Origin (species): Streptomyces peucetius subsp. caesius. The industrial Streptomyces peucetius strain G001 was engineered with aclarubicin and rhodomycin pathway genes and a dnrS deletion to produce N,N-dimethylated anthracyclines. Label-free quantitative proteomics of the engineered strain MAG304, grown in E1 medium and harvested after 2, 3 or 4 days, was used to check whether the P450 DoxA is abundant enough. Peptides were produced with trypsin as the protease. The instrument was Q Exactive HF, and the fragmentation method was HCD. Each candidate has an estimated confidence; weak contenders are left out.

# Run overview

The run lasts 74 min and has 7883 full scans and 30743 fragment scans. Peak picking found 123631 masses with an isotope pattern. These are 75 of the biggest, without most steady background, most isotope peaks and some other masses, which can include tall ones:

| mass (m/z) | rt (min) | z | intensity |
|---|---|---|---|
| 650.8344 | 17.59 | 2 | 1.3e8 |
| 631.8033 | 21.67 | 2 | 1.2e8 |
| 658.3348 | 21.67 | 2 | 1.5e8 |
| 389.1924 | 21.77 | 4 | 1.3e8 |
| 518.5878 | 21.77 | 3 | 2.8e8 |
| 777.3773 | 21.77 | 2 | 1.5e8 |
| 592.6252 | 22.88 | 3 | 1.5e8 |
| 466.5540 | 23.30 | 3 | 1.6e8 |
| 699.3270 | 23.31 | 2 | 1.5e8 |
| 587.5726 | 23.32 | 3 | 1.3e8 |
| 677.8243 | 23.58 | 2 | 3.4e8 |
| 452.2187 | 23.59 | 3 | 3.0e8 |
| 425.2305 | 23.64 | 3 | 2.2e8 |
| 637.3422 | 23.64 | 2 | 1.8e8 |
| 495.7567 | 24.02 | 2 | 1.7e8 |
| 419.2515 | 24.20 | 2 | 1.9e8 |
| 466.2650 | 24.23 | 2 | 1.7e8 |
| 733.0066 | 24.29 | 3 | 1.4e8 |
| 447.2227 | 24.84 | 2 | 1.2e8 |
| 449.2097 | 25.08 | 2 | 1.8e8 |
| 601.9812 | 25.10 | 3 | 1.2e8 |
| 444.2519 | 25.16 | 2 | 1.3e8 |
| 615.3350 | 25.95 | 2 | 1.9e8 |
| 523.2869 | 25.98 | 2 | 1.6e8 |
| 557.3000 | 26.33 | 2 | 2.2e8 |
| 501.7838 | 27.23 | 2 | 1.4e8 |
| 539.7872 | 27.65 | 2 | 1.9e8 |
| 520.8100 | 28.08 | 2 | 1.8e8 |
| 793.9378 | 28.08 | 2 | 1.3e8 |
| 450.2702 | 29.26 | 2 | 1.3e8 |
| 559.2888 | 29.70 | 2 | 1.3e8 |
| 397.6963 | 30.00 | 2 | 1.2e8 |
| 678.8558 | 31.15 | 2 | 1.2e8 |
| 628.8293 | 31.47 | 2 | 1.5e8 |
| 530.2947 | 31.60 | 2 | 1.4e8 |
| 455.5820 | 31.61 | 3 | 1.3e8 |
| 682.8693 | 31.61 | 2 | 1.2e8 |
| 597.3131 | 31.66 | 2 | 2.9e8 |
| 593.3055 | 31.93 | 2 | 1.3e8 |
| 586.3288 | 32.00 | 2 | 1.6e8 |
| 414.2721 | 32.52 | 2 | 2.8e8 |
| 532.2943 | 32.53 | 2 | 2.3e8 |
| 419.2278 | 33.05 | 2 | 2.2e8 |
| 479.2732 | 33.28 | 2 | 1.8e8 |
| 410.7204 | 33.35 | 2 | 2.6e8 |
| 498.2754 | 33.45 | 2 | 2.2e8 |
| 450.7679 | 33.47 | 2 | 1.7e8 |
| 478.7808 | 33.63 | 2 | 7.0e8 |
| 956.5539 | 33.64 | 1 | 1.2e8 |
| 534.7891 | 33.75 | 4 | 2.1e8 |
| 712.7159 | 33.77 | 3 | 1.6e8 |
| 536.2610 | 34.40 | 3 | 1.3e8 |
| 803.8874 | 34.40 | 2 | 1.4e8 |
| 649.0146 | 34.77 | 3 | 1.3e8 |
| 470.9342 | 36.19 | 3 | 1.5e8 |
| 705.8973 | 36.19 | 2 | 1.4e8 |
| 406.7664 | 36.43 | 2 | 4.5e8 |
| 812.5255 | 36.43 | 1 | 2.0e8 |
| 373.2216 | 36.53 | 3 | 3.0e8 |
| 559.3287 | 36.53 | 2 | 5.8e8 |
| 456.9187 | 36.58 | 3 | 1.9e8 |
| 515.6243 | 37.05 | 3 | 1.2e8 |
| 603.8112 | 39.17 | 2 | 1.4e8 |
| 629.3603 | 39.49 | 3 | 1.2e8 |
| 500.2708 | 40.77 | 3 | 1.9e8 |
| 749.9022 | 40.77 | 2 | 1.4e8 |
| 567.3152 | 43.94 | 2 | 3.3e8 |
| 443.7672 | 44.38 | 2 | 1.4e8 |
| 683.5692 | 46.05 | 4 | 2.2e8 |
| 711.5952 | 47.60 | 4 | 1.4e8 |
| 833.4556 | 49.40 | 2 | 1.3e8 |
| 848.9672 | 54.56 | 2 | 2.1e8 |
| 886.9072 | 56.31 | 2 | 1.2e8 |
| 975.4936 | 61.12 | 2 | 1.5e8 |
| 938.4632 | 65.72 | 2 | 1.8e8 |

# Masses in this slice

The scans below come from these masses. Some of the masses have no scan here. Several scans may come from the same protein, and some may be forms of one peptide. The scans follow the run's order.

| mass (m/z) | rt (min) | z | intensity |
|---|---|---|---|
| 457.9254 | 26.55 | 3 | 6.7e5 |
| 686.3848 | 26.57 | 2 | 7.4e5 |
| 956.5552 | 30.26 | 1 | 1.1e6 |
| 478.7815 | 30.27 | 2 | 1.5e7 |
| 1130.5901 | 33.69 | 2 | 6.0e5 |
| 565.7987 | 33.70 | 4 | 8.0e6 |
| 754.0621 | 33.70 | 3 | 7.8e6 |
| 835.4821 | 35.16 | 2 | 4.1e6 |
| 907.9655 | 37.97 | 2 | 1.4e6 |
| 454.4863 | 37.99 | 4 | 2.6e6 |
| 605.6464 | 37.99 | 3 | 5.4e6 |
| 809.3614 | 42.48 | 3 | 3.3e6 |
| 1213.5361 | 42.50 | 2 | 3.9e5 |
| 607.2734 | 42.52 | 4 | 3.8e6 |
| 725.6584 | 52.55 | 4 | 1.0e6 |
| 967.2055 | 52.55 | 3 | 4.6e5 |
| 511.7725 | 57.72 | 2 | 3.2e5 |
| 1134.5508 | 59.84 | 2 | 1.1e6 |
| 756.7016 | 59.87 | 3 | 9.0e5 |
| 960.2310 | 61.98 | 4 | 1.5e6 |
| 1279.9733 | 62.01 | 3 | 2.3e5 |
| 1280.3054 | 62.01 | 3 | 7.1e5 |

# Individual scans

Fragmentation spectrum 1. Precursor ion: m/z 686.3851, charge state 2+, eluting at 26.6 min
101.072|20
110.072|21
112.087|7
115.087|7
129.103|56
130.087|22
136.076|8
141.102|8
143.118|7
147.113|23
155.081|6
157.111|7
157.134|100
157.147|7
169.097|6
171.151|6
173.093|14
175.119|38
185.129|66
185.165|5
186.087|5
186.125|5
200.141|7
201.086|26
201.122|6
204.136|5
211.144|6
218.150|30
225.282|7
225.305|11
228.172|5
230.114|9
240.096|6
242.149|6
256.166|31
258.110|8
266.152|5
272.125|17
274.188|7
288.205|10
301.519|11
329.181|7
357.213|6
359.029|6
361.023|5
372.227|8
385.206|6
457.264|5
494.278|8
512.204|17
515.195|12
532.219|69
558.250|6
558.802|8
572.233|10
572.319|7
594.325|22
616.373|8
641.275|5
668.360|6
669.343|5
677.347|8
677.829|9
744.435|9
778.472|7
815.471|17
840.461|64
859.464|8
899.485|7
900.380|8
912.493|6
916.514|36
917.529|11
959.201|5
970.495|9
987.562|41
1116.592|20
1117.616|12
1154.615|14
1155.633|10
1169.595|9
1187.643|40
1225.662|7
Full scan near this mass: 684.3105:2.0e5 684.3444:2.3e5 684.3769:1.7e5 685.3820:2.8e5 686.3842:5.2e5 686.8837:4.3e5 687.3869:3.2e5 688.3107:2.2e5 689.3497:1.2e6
Peak identities: 147.11 -> y1; 218.15 -> y2; 616.37 -> y5; 744.44 -> y6; 815.47 -> y7; 916.51 -> y8; 987.56 -> y9; 494.28 -> y9^2+; 1116.59 -> y10; 558.80 -> y10^2+; 1187.64 -> y11; 594.33 -> y11^2+; 185.13 -> b2; 256.17 -> b3; 385.21 -> b4; 912.49 -> b9; 1154.62 -> b11; 1225.66 -> b12; 129.10 -> y1-H2O; 130.09 -> y1-NH3; 200.14 -> y2-H2O; 201.12 -> y2-NH3; 329.18 -> y3-H2O; 899.49 -> y8-NH3; 157.13 -> a2; 228.17 -> a3; 357.21 -> a4; 155.08 -> internal-AT-H2O; 173.09 -> internal-AT; 201.09 -> internal-AE; 272.13 -> internal-AEA; 101.07 -> imm Q; 112.09 -> imm R-NH3
Peptide call: AIAEATAQRIEAK 99%

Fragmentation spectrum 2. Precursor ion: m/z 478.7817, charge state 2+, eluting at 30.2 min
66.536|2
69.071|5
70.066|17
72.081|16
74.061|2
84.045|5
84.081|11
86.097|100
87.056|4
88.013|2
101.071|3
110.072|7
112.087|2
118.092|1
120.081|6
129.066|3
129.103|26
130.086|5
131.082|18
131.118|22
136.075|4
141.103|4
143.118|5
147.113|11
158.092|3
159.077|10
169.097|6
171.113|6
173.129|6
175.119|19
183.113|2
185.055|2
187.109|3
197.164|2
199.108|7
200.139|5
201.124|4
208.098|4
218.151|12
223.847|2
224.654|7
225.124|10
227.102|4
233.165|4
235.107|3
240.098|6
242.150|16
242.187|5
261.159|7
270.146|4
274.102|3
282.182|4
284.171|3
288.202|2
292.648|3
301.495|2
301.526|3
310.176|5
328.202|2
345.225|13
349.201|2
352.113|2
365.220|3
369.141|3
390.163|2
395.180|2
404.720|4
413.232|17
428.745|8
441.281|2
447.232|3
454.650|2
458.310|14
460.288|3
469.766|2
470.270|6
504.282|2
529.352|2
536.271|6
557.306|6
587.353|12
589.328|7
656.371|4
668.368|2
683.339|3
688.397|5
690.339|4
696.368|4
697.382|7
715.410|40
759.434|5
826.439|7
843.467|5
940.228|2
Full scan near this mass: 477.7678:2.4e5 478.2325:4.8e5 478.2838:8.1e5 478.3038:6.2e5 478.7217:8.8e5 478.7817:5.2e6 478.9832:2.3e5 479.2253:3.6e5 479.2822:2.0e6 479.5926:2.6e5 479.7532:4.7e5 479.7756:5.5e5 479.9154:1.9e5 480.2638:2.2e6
Peak identities: 175.12 -> y1; 288.20 -> y2; 345.23 -> y3; 458.31 -> y4; 587.35 -> y5; 715.41 -> y6; 843.47 -> y7; 242.15 -> b2; 158.09 -> y1-NH3; 328.20 -> y3-NH3; 441.28 -> y4-NH3; 349.20 -> y6-H2O^2+; 826.44 -> y7-NH3; 413.23 -> y7-H2O^2+; 225.12 -> b2-NH3; 470.27 -> parent-NH3^2+; 143.12 -> internal-LG-CO; 171.11 -> internal-LG; 84.05 -> imm E-H2O; 86.10 -> imm L/I; 101.07 -> imm Q; 112.09 -> imm R-NH3
Peptide call: IQQELGIR 99%

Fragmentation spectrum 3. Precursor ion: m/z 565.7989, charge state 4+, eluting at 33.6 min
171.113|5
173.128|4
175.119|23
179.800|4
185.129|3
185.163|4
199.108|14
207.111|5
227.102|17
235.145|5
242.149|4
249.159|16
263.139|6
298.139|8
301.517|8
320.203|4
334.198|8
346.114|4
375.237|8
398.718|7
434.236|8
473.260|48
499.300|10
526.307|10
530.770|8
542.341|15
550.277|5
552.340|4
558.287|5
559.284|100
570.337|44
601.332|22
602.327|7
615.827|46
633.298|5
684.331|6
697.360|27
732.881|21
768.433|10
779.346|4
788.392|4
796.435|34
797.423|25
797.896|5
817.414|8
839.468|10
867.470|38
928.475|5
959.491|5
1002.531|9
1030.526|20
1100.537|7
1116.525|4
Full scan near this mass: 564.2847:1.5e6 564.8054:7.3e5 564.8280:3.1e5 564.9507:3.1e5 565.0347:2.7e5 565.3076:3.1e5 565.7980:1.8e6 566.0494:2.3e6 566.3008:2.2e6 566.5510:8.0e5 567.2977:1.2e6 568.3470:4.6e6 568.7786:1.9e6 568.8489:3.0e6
Peak identities: 175.12 -> y1; 375.24 -> y3; 601.33 -> y5; 473.26 -> y8^2+; 530.77 -> y9^2+; 559.28 -> y10^2+; 615.83 -> y11^2+; 697.36 -> y12^2+; 732.88 -> y13^2+; 185.13 -> b2; 499.30 -> b5; 570.34 -> b6; 334.20 -> b7^2+; 796.44 -> b8; 398.72 -> b8^2+; 867.47 -> b9; 434.24 -> b9^2+; 1030.53 -> b10; 928.48 -> y8-NH3; 1100.54 -> y10-NH3; 550.28 -> y10-H2O^2+; 788.39 -> y14-H2O^2+; 542.34 -> a6; 768.43 -> a8; 171.11 -> internal-IG; 199.11 -> internal-PE-CO; 227.10 -> internal-PE; 298.14 -> internal-APE
Peptide call: ALRGTAPEAYIGDSTRPETVR 99%

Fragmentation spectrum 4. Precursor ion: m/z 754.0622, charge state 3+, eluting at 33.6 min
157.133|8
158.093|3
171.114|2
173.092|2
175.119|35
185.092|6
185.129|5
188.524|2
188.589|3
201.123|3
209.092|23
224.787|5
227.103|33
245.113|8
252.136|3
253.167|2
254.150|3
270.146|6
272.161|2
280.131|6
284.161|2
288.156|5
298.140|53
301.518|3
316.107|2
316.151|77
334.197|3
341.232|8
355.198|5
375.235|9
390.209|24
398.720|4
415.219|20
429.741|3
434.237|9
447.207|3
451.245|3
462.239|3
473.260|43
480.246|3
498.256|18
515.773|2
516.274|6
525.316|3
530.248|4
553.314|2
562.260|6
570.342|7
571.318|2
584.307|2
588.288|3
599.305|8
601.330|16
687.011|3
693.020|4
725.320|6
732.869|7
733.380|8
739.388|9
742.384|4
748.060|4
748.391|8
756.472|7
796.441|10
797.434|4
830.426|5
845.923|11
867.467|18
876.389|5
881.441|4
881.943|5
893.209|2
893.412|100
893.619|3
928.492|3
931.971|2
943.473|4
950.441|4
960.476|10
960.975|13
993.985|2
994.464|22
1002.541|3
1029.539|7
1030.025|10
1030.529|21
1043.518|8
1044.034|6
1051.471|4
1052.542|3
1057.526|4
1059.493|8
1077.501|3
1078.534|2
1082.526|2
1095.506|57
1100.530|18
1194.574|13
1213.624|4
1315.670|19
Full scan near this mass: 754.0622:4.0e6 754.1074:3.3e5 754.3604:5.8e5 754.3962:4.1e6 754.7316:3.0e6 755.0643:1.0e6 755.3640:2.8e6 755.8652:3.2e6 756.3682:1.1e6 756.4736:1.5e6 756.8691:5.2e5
Same neutral mass as scan 3, at another charge and at about the same time. Recurring here: scan 3's b9, b9^2+, b10, y1, y3, y5, y8^2+ and y13^2+.
Peak identities: 175.12 -> y1; 375.24 -> y3; 601.33 -> y5; 429.74 -> y7^2+; 473.26 -> y8^2+; 732.87 -> y13^2+; 845.92 -> y15^2+; 881.44 -> y16^2+; 931.97 -> y17^2+; 960.48 -> y18^2+; 185.13 -> b2; 341.23 -> b3; 570.34 -> b6; 334.20 -> b7^2+; 796.44 -> b8; 398.72 -> b8^2+; 867.47 -> b9; 434.24 -> b9^2+; 1030.53 -> b10; 515.77 -> b10^2+; 1315.67 -> b13; 830.43 -> b16^2+; 943.47 -> b18^2+; 993.99 -> b19^2+; 1043.52 -> b20^2+; 158.09 -> y1-NH3; 584.31 -> y5-NH3; 928.49 -> y8-NH3; 1100.53 -> y10-NH3; 1213.62 -> y11-NH3; 1030.03 -> y19-NH3^2+; 553.31 -> b6-NH3; 390.21 -> b8-NH3^2+; 157.13 -> a2; 1002.54 -> a10; 748.06 -> parent-H2O^3+; 748.39 -> parent-NH3^3+; 252.14 -> internal-TAP-H2O; 270.15 -> internal-TAP; 280.13 -> internal-APE-H2O; 298.14 -> internal-APE; 881.94 -> y16^2+ M+1; 960.98 -> y18^2+ M+1
Peptide call: ALRGTAPEAYIGDSTRPETVR 99%

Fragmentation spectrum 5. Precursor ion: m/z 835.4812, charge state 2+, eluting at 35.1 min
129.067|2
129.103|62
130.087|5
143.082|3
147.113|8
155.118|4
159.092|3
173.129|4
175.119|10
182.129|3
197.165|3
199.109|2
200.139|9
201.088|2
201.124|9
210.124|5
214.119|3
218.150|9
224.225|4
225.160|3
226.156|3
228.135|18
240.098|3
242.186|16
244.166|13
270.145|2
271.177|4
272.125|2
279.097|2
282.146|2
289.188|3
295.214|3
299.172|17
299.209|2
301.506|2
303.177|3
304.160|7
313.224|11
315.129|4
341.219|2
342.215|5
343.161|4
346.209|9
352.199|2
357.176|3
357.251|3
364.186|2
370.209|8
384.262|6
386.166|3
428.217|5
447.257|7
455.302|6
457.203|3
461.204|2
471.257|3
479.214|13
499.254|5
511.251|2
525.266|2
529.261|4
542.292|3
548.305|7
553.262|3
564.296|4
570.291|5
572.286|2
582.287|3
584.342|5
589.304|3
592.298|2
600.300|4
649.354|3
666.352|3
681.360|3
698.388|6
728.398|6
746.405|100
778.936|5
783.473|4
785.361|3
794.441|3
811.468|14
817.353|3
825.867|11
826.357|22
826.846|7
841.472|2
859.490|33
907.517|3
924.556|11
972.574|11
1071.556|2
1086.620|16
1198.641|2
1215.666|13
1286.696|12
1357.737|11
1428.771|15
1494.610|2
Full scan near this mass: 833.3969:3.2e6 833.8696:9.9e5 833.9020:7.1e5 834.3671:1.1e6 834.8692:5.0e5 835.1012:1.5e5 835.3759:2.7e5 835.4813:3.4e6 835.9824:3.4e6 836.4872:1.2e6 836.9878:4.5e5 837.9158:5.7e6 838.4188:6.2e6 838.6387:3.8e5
Peak identities: 147.11 -> y1; 218.15 -> y2; 289.19 -> y3; 346.21 -> y4; 447.26 -> y5; 548.31 -> y6; 649.35 -> y7; 746.41 -> y8; 859.49 -> y9; 972.57 -> y10; 924.56 -> b9; 129.10 -> y1-H2O; 130.09 -> y1-NH3; 200.14 -> y2-H2O; 201.12 -> y2-NH3; 271.18 -> y3-H2O; 728.40 -> y8-H2O; 841.47 -> y9-H2O; 214.12 -> internal-AAA; 272.13 -> internal-AAE; 343.16 -> internal-AAAE; 529.26 -> internal-PTTTGA
Peptide call: ARAAAEKIIPTTTGAAK 75% / something else 25%

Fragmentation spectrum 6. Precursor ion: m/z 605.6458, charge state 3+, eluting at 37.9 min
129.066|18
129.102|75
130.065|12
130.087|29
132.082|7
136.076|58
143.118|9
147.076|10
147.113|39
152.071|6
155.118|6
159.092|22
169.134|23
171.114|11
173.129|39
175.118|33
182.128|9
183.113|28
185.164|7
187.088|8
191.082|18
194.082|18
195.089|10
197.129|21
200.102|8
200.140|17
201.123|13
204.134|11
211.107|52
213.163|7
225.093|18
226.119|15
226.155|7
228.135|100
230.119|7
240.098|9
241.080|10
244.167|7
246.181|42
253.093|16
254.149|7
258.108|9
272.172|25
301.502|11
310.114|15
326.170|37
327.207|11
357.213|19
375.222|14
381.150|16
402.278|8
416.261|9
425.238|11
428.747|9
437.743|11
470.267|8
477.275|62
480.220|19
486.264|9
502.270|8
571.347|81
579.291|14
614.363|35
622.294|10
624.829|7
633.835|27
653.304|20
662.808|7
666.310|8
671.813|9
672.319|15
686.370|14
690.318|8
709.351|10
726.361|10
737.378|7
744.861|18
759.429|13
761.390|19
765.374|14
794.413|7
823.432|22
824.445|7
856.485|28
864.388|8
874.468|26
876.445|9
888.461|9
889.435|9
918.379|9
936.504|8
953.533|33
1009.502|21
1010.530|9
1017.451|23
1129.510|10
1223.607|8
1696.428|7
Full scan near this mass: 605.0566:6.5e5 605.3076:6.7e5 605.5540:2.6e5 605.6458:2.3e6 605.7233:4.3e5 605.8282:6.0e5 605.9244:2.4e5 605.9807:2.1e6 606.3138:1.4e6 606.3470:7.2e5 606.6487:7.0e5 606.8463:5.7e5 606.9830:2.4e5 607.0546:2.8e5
Peak identities: 147.11 -> y1; 246.18 -> y2; 375.22 -> y3; 571.35 -> y5; 686.37 -> y6; 823.43 -> y7; 1009.50 -> y8; 1223.61 -> y10; 709.35 -> y12^2+; 744.86 -> y13^2+; 794.41 -> y14^2+; 228.14 -> b2; 327.21 -> b3; 129.10 -> y1-H2O; 130.09 -> y1-NH3; 357.21 -> y3-H2O; 672.32 -> y11-NH3^2+; 211.11 -> b2-NH3; 690.32 -> b7-NH3; 662.81 -> b12-NH3^2+; 200.14 -> a2; 310.11 -> internal-GHD; 326.17 -> internal-PVE; 381.15 -> internal-AGHD; 425.24 -> internal-PVEV; 159.09 -> imm W
Peptide call: VQVAGHDVWHDPVEVK 99%

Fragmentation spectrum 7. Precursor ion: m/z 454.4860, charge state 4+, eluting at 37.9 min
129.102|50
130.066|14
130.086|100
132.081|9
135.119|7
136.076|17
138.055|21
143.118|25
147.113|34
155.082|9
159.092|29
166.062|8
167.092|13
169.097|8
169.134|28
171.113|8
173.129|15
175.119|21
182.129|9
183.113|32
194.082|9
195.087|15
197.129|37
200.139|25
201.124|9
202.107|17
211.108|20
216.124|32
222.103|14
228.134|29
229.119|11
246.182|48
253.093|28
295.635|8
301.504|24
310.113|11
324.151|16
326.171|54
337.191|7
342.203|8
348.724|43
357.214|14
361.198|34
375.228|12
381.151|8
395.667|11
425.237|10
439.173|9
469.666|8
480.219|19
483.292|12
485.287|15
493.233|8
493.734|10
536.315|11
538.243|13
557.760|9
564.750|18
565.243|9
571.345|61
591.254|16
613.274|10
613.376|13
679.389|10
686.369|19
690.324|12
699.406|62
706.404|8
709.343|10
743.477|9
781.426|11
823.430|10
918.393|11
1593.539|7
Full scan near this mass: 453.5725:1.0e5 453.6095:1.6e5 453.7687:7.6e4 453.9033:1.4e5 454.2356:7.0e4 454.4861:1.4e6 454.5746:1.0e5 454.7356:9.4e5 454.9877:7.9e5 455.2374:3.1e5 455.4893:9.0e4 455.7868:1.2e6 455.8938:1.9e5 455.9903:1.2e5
The same neutral mass as scan 6, at another charge and at about the same time. The peaks in common include scan 6's b2, y1, y2, y3, y5, y6, y7 and y12^2+.
Peak identities: 147.11 -> y1; 246.18 -> y2; 375.23 -> y3; 571.35 -> y5; 686.37 -> y6; 823.43 -> y7; 709.34 -> y12^2+; 228.13 -> b2; 129.10 -> y1-H2O; 130.09 -> y1-NH3; 357.21 -> y3-H2O; 211.11 -> b2-NH3; 690.32 -> b7-NH3; 200.14 -> a2; 310.11 -> internal-GHD; 326.17 -> internal-PVE; 381.15 -> internal-AGHD; 425.24 -> internal-PVEV; 439.17 -> internal-WHD; 538.24 -> internal-HDVW; 159.09 -> imm W
Peptide call: VQVAGHDVWHDPVEVK 99%

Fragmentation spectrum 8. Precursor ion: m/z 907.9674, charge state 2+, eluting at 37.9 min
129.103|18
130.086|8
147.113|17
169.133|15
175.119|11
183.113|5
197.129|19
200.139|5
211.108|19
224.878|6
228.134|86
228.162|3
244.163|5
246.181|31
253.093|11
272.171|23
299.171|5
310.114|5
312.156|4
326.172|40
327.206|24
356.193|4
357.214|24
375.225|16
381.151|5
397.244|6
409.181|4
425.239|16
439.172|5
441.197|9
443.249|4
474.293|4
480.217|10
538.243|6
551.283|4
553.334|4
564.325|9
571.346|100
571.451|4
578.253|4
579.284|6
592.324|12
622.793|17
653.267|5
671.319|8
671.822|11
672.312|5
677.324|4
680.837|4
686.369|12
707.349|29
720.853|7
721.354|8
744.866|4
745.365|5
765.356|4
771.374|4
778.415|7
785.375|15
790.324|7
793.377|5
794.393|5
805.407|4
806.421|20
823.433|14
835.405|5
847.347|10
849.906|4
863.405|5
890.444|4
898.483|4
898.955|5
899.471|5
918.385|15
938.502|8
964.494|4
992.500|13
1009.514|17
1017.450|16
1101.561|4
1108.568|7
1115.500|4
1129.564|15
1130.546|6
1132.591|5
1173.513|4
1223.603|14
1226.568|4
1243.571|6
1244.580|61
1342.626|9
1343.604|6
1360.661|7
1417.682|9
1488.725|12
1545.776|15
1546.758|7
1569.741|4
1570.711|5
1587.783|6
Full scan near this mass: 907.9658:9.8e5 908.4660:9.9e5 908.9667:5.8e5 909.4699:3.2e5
The same neutral mass as scan 6, at another charge and at about the same time. The peaks in common include that scan's y2, y3, y5, y6, y7, y8, y10 and y13^2+.
Peak identities: 147.11 -> y1; 246.18 -> y2; 375.23 -> y3; 474.29 -> y4; 571.35 -> y5; 686.37 -> y6; 823.43 -> y7; 1009.51 -> y8; 1108.57 -> y9; 1223.60 -> y10; 1360.66 -> y11; 680.84 -> y11^2+; 1417.68 -> y12; 1488.73 -> y13; 744.87 -> y13^2+; 1587.78 -> y14; 794.39 -> y14^2+; 228.13 -> b2; 327.21 -> b3; 592.32 -> b6; 707.35 -> b7; 806.42 -> b8; 992.50 -> b9; 1129.56 -> b10; 1244.58 -> b11; 622.79 -> b11^2+; 671.32 -> b12^2+; 720.85 -> b13^2+; 1569.74 -> b14; 785.38 -> b14^2+; 129.10 -> y1-H2O; 130.09 -> y1-NH3; 357.21 -> y3-H2O; 553.33 -> y5-H2O; 805.41 -> y7-H2O; 671.82 -> y11-H2O^2+; 672.31 -> y11-NH3^2+; 849.91 -> y15-NH3^2+; 211.11 -> b2-NH3; 1226.57 -> b11-H2O; 200.14 -> a2; 564.33 -> a6; 964.49 -> a9; 1101.56 -> a10; 898.96 -> parent-H2O^2+; 169.13 -> internal-PV-CO; 197.13 -> internal-PV; 253.09 -> internal-HD; 299.17 -> internal-QVA; 310.11 -> internal-GHD; 312.16 -> internal-DPV; 326.17 -> internal-PVE; 356.19 -> internal-QVAG; 381.15 -> internal-AGHD; 409.18 -> internal-GHDV; 425.24 -> internal-PVEV; 439.17 -> internal-WHD; 441.20 -> internal-DPVE; 538.24 -> internal-HDVW; 721.35 -> b13^2+ M+1; 745.37 -> y13^2+ M+1
Peptide call: VQVAGHDVWHDPVEVK 99%

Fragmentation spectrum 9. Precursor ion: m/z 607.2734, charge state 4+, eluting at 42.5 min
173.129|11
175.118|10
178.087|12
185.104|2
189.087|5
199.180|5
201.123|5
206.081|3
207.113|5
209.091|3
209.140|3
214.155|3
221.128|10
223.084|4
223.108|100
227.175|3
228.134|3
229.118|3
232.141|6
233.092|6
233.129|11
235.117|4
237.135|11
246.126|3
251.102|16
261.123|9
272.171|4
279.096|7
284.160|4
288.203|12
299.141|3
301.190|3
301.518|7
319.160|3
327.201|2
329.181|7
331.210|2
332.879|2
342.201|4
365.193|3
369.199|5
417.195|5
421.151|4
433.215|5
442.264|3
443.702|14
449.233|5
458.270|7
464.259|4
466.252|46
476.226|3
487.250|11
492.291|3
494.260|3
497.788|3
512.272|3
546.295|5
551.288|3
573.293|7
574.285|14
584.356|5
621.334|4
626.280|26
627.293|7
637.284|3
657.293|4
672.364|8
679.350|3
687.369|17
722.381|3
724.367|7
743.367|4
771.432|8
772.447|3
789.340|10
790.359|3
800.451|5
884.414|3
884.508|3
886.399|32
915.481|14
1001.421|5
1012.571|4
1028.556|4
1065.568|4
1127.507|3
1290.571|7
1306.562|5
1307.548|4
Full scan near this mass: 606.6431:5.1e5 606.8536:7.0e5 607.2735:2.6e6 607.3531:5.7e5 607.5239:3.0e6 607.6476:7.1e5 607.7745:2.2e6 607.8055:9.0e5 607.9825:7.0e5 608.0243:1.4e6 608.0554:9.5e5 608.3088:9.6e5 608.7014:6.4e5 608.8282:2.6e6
Peak identities: 175.12 -> y1; 232.14 -> y2; 369.20 -> y3; 185.10 -> y3^2+; 466.25 -> y4; 626.28 -> y5; 789.34 -> y6; 886.40 -> y7; 443.70 -> y7^2+; 1001.42 -> y8; 1306.56 -> y11; 251.10 -> b2; 233.09 -> b2-H2O; 223.11 -> a2; 209.14 -> internal-VH-CO; 228.13 -> internal-GAV; 233.13 -> internal-PY-CO; 235.12 -> internal-PH; 237.14 -> internal-VH; 261.12 -> internal-PY; 279.10 -> internal-YD; 365.19 -> internal-GAVH; 421.15 -> internal-PYC(cam)
Peptide call: SYYDQGAVHVSFADPYC(cam)PHGR 99%

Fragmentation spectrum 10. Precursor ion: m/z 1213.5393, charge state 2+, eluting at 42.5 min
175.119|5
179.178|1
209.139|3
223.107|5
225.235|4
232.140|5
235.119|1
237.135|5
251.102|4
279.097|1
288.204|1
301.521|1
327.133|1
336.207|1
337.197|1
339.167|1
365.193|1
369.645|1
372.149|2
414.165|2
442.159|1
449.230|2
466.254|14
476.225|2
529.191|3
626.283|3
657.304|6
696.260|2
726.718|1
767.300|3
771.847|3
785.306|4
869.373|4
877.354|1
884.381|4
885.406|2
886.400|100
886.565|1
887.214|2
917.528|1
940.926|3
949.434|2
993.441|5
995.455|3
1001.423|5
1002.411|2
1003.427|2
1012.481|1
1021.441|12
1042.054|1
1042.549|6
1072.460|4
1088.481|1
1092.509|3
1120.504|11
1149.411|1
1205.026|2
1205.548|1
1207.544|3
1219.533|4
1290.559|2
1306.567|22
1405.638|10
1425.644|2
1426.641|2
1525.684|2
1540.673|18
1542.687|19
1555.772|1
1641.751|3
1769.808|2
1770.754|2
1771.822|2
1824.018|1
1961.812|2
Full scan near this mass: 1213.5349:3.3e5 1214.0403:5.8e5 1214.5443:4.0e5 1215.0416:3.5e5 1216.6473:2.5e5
The same neutral mass as scan 9, at another charge and at about the same time. The peaks in common include that scan's b2, y1, y2, y4, y5, y7, y8 and y11.
Peak identities: 175.12 -> y1; 232.14 -> y2; 466.25 -> y4; 626.28 -> y5; 886.40 -> y7; 1001.42 -> y8; 1072.46 -> y9; 1219.53 -> y10; 1306.57 -> y11; 1405.64 -> y12; 1542.69 -> y13; 771.85 -> y13^2+; 1641.75 -> y14; 1769.81 -> y16; 885.41 -> y16^2+; 949.43 -> y17^2+; 1088.48 -> y19^2+; 251.10 -> b2; 414.17 -> b3; 529.19 -> b4; 785.31 -> b7; 884.38 -> b8; 1021.44 -> b9; 1120.50 -> b10; 1207.54 -> b11; 1425.64 -> b13; 1540.67 -> b14; 449.23 -> y4-NH3; 869.37 -> y7-NH3; 1525.68 -> y13-NH3; 940.93 -> y17-NH3^2+; 696.26 -> b6-H2O; 767.30 -> b7-H2O; 1003.43 -> b9-H2O; 223.11 -> a2; 993.44 -> a9; 1092.51 -> a10; 1205.03 -> parent-NH3^2+; 209.14 -> internal-VH-CO; 235.12 -> internal-PH; 237.14 -> internal-VH; 279.10 -> internal-YD; 327.13 -> internal-YY; 365.19 -> internal-GAVH; 372.15 -> internal-DQGA; 442.16 -> internal-YYD; 1426.64 -> b13 M+1
Peptide call: SYYDQGAVHVSFADPYC(cam)PHGR 99%

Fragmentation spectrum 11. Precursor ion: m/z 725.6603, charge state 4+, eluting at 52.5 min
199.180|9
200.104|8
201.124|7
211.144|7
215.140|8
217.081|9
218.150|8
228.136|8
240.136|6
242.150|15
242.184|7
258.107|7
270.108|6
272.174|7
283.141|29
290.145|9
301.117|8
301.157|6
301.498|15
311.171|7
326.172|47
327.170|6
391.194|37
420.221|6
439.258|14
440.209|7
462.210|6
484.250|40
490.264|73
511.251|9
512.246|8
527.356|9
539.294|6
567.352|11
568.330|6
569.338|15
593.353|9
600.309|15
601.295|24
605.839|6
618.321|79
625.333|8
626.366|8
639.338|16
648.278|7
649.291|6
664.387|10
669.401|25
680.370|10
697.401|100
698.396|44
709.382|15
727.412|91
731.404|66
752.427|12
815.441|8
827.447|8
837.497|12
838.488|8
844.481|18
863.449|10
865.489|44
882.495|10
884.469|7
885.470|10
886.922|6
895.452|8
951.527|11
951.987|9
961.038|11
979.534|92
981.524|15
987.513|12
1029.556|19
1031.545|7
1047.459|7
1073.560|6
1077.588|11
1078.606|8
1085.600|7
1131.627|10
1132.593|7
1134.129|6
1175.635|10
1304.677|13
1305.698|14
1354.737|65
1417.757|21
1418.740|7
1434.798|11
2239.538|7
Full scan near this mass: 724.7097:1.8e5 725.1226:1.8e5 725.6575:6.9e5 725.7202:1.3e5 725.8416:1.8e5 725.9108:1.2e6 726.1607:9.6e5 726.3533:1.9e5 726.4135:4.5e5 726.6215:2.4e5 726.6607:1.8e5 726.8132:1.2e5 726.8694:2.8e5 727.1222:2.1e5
Peak identities: 290.15 -> y2; 391.19 -> y3; 490.26 -> y4; 618.32 -> y5; 731.40 -> y6; 844.48 -> y7; 1029.56 -> y10; 1354.74 -> y13; 961.04 -> y18^2+; 569.34 -> b5; 626.37 -> b6; 697.40 -> b7; 865.49 -> b9; 979.53 -> b10; 1175.64 -> b12; 1304.68 -> b13; 1417.76 -> b14; 709.38 -> b14^2+; 600.31 -> y5-H2O; 601.30 -> y5-NH3; 301.16 -> y5-NH3^2+; 827.45 -> y7-NH3; 680.37 -> b7-NH3; 669.40 -> a7; 837.50 -> a9; 201.12 -> internal-VT; 211.14 -> internal-PI; 217.08 -> internal-TD; 228.14 -> internal-QV; 240.14 -> internal-APA; 242.15 -> internal-LQ; 242.18 -> internal-LK; 258.11 -> internal-AEG; 283.14 -> internal-PAN; 311.17 -> internal-NPV; 326.17 -> internal-PVE; 439.26 -> internal-PVEL; 511.25 -> internal-PIDGGA; 567.35 -> internal-PVELK
Peptide call: VLRAEGAPANPVELKPIDGGALLQVTDR 99%

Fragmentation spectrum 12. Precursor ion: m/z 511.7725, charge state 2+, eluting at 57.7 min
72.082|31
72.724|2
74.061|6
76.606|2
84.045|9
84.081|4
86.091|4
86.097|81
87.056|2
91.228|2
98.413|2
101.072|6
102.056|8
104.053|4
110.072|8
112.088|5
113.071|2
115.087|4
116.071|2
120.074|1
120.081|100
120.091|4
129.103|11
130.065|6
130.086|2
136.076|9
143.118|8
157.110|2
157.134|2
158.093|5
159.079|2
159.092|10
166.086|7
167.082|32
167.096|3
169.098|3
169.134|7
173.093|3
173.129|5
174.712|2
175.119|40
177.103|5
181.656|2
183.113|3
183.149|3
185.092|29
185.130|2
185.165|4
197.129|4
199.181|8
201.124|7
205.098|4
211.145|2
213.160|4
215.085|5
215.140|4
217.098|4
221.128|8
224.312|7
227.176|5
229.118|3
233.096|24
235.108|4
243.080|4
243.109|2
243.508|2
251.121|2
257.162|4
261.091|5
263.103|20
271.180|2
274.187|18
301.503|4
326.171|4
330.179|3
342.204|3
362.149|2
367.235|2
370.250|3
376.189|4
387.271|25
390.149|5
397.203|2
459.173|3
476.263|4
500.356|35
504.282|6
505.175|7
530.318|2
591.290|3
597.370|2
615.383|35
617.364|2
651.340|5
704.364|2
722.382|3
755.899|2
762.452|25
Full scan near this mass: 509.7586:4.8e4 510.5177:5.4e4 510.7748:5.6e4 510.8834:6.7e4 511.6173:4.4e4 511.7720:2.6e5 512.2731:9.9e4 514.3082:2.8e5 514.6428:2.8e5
Peak identities: 175.12 -> y1; 274.19 -> y2; 387.27 -> y3; 500.36 -> y4; 615.38 -> y5; 762.45 -> y6; 261.09 -> b2; 157.11 -> y1-H2O; 158.09 -> y1-NH3; 257.16 -> y2-NH3; 370.25 -> y3-NH3; 597.37 -> y5-H2O; 243.08 -> b2-H2O; 390.15 -> b3-H2O; 505.18 -> b4-H2O; 102.06 -> a1; 233.10 -> a2; 185.17 -> internal-LV-CO; 199.18 -> internal-LL-CO; 201.12 -> internal-DL-CO; 213.16 -> internal-LV; 227.18 -> internal-LL; 229.12 -> internal-DL; 235.11 -> internal-FD-CO; 263.10 -> internal-FD; 342.20 -> internal-DLL; 376.19 -> internal-FDL; 72.08 -> imm V; 84.05 -> imm E-H2O; 86.10 -> imm L/I; 104.05 -> imm M; 112.09 -> imm R-NH3; 120.08 -> imm F
Peptide call: EMFDLLVR 99%
Source protein: 2-isopropylmalate synthase (leuA, A0ABY6I4Y8)

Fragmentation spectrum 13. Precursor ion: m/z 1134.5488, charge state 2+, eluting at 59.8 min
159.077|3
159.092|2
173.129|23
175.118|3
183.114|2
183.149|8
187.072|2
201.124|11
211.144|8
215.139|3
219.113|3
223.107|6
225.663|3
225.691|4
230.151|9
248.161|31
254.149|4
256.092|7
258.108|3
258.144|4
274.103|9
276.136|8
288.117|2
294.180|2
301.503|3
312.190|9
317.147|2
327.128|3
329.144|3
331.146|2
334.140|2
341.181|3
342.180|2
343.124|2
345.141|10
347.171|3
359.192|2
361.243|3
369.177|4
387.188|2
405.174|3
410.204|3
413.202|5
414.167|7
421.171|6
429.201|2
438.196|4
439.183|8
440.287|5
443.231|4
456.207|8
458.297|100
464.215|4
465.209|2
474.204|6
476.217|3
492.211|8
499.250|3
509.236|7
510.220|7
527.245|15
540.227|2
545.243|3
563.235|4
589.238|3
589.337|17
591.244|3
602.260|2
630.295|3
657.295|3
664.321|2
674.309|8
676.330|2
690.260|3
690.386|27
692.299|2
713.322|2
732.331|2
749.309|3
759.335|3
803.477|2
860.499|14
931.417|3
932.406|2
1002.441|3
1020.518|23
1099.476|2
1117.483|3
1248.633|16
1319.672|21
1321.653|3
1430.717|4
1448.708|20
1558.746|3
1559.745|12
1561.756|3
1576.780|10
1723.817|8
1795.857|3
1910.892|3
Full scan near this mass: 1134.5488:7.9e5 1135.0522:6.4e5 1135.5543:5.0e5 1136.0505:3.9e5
Peak identities: 248.16 -> y2; 361.24 -> y3; 458.30 -> y4; 589.34 -> y5; 690.39 -> y6; 803.48 -> y7; 860.50 -> y8; 1020.52 -> y9; 1248.63 -> y11; 1319.67 -> y12; 1448.71 -> y13; 1576.78 -> y14; 1723.82 -> y15; 201.12 -> b2; 258.14 -> b3; 359.19 -> b4; 440.29 -> y4-H2O; 1430.72 -> y13-H2O; 1558.75 -> y14-H2O; 1559.75 -> y14-NH3; 183.11 -> b2-H2O; 341.18 -> b4-H2O; 456.21 -> b5-H2O; 527.25 -> b6-H2O; 674.31 -> b7-H2O; 931.42 -> b9-H2O; 932.41 -> b9-NH3; 1002.44 -> b10-H2O; 1117.48 -> b11-H2O; 173.13 -> a2; 230.15 -> a3; 159.08 -> internal-GT; 183.15 -> internal-PI-CO; 187.07 -> internal-DA; 211.14 -> internal-PI; 215.14 -> internal-IT; 219.11 -> internal-AF; 256.09 -> internal-GTD-H2O; 258.11 -> internal-QE; 274.10 -> internal-GTD; 276.14 -> internal-FQ; 288.12 -> internal-TDA; 294.18 -> internal-PIT-H2O; 312.19 -> internal-PIT; 329.14 -> internal-QEA; 331.15 -> internal-IC(cam)G; 334.14 -> internal-DAF; 345.14 -> internal-GTDA; 347.17 -> internal-AFQ; 387.19 -> internal-IGTD; 405.17 -> internal-FQE; 429.20 -> internal-EADI; 443.23 -> internal-ITMP; 476.22 -> internal-AFQE
Peptide call: SIGTDAFQEADIC(cam)GITMPITK 99%

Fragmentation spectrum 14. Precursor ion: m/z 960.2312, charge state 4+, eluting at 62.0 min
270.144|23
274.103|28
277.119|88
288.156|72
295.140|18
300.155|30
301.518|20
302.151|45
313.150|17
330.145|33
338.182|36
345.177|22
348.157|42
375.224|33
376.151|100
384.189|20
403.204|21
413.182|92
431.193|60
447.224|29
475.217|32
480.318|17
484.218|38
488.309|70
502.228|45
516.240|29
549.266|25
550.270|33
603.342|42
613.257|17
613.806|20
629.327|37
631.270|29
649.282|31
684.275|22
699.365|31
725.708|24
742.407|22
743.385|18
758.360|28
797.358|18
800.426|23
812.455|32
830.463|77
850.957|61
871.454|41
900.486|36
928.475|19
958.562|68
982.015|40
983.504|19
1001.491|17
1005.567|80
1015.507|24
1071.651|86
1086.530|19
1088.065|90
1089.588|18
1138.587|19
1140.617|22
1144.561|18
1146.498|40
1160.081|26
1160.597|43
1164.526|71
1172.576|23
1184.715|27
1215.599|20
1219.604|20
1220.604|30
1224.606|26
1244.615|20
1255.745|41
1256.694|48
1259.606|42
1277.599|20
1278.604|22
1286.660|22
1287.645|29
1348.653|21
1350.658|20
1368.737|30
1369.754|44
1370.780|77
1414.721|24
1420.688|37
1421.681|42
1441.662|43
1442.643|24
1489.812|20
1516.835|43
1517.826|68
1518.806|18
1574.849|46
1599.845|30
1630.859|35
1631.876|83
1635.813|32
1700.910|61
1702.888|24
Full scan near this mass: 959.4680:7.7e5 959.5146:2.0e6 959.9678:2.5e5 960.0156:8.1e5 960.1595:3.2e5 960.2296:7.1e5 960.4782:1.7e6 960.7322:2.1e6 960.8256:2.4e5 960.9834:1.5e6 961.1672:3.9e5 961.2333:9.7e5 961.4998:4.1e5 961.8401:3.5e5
Peak identities: 375.22 -> y3; 488.31 -> y4; 603.34 -> y5; 830.46 -> y7; 958.56 -> y8; 1071.65 -> y9; 1184.72 -> y10; 1255.75 -> y11; 1370.78 -> y12; 1599.85 -> y14; 800.43 -> y14^2+; 1700.91 -> y15; 850.96 -> y15^2+; 900.49 -> y16^2+; 982.02 -> y17^2+; 1088.07 -> y19^2+; 725.71 -> y19^3+; 1160.08 -> y21^2+; 1224.61 -> y22^2+; 277.12 -> b2; 348.16 -> b3; 649.28 -> b6; 1164.53 -> b12; 1277.60 -> b13; 812.46 -> y7-H2O; 1215.60 -> y22-H2O^2+; 330.15 -> b3-H2O; 431.19 -> b4-H2O; 502.23 -> b5-H2O; 631.27 -> b6-H2O; 1146.50 -> b12-H2O; 1259.61 -> b13-H2O; 274.10 -> internal-ESG; 300.16 -> internal-GEI; 376.15 -> internal-PDY; 475.22 -> internal-PDYV; 1278.60 -> b13 M+1
Peptide call: EFATAESGGKGEILEGSPDYVTNDDAIIKNLDLDLK 99%

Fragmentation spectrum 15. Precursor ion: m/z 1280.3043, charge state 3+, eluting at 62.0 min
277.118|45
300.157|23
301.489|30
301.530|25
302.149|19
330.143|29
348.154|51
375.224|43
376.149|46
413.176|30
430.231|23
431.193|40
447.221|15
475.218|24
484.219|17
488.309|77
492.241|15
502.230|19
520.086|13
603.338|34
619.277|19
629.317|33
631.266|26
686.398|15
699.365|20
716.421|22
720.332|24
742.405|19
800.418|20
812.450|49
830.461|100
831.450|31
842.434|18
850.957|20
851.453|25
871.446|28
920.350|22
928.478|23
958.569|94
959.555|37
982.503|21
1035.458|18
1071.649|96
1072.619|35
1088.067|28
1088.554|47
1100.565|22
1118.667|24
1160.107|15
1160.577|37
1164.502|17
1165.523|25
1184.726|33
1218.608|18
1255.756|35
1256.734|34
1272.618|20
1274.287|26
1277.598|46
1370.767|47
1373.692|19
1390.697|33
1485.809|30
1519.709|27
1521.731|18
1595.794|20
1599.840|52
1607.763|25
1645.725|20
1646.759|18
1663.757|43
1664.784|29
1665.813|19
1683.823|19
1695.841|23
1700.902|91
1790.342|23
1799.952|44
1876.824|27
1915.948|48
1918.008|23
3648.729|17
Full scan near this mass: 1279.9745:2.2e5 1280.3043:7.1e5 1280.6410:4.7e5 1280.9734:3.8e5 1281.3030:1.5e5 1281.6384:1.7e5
Relative to scan 14, the neutral mass is about 1.00 Da heavier. The peaks in common include scan 14's y4, y5, y7, y8, y9, y10, y11 and y12. Moved by the same mass, divided by the ion's charge: that scan's y15^2+ to 851.45, y17^2+ to 982.50, y19^2+ to 1088.55, y21^2+ to 1160.58.
Peak identities: 375.22 -> y3; 488.31 -> y4; 603.34 -> y5; 716.42 -> y6; 830.46 -> y7; 958.57 -> y8; 1071.65 -> y9; 1184.73 -> y10; 1255.76 -> y11; 1370.77 -> y12; 1485.81 -> y13; 851.45 -> y15^2+; 982.50 -> y17^2+; 1088.55 -> y19^2+; 1160.58 -> y21^2+; 1595.79 -> y30^2+; 1695.84 -> y32^2+; 277.12 -> b2; 348.15 -> b3; 1035.46 -> b11; 1164.50 -> b12; 1277.60 -> b13; 1390.70 -> b14; 1519.71 -> b15; 1663.76 -> b17; 1790.34 -> b34^2+; 812.45 -> y7-H2O; 842.43 -> y15-H2O^2+; 1272.62 -> y23-H2O^2+; 330.14 -> b3-H2O; 431.19 -> b4-H2O; 502.23 -> b5-H2O; 631.27 -> b6-H2O; 1646.76 -> b17-NH3; 1274.29 -> parent-H2O^3+; 300.16 -> internal-GEI; 376.15 -> internal-PDY; 475.22 -> internal-PDYV
Peptide call: EFATAESGGKGEILEGSPDYVTN(deam)DDAIIKNLDLDLK 90%

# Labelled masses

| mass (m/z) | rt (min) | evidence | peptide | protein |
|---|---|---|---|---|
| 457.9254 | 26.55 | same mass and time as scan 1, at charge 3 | AIAEATAQRIEAK | - |
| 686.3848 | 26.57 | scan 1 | AIAEATAQRIEAK | - |
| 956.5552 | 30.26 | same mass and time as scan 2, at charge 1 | IQQELGIR | - |
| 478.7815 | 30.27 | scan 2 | IQQELGIR | - |
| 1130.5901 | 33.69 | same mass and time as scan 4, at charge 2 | ALRGTAPEAYIGDSTRPETVR | - |
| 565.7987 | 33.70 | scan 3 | ALRGTAPEAYIGDSTRPETVR | - |
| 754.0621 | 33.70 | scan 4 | ALRGTAPEAYIGDSTRPETVR | - |
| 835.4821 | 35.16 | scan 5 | ARAAAEKIIPTTTGAAK (uncertain) | - |
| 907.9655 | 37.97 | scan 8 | VQVAGHDVWHDPVEVK | - |
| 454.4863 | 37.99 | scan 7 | VQVAGHDVWHDPVEVK | - |
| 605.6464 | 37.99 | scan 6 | VQVAGHDVWHDPVEVK | - |
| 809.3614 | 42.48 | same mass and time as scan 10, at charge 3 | SYYDQGAVHVSFADPYC(cam)PHGR | - |
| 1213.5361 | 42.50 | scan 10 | SYYDQGAVHVSFADPYC(cam)PHGR | - |
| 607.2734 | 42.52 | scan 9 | SYYDQGAVHVSFADPYC(cam)PHGR | - |
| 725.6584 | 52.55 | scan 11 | VLRAEGAPANPVELKPIDGGALLQVTDR | - |
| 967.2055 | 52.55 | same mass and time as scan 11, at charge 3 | VLRAEGAPANPVELKPIDGGALLQVTDR | - |
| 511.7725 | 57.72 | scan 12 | EMFDLLVR | leuA |
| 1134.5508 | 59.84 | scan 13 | SIGTDAFQEADIC(cam)GITMPITK | - |
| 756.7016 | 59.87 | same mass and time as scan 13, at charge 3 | SIGTDAFQEADIC(cam)GITMPITK | - |
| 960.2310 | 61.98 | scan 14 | EFATAESGGKGEILEGSPDYVTNDDAIIKNLDLDLK | - |
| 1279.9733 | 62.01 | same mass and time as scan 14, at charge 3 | EFATAESGGKGEILEGSPDYVTNDDAIIKNLDLDLK | - |
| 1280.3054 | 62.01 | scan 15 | EFATAESGGKGEILEGSPDYVTN(deam)DDAIIKNLDLDLK | - |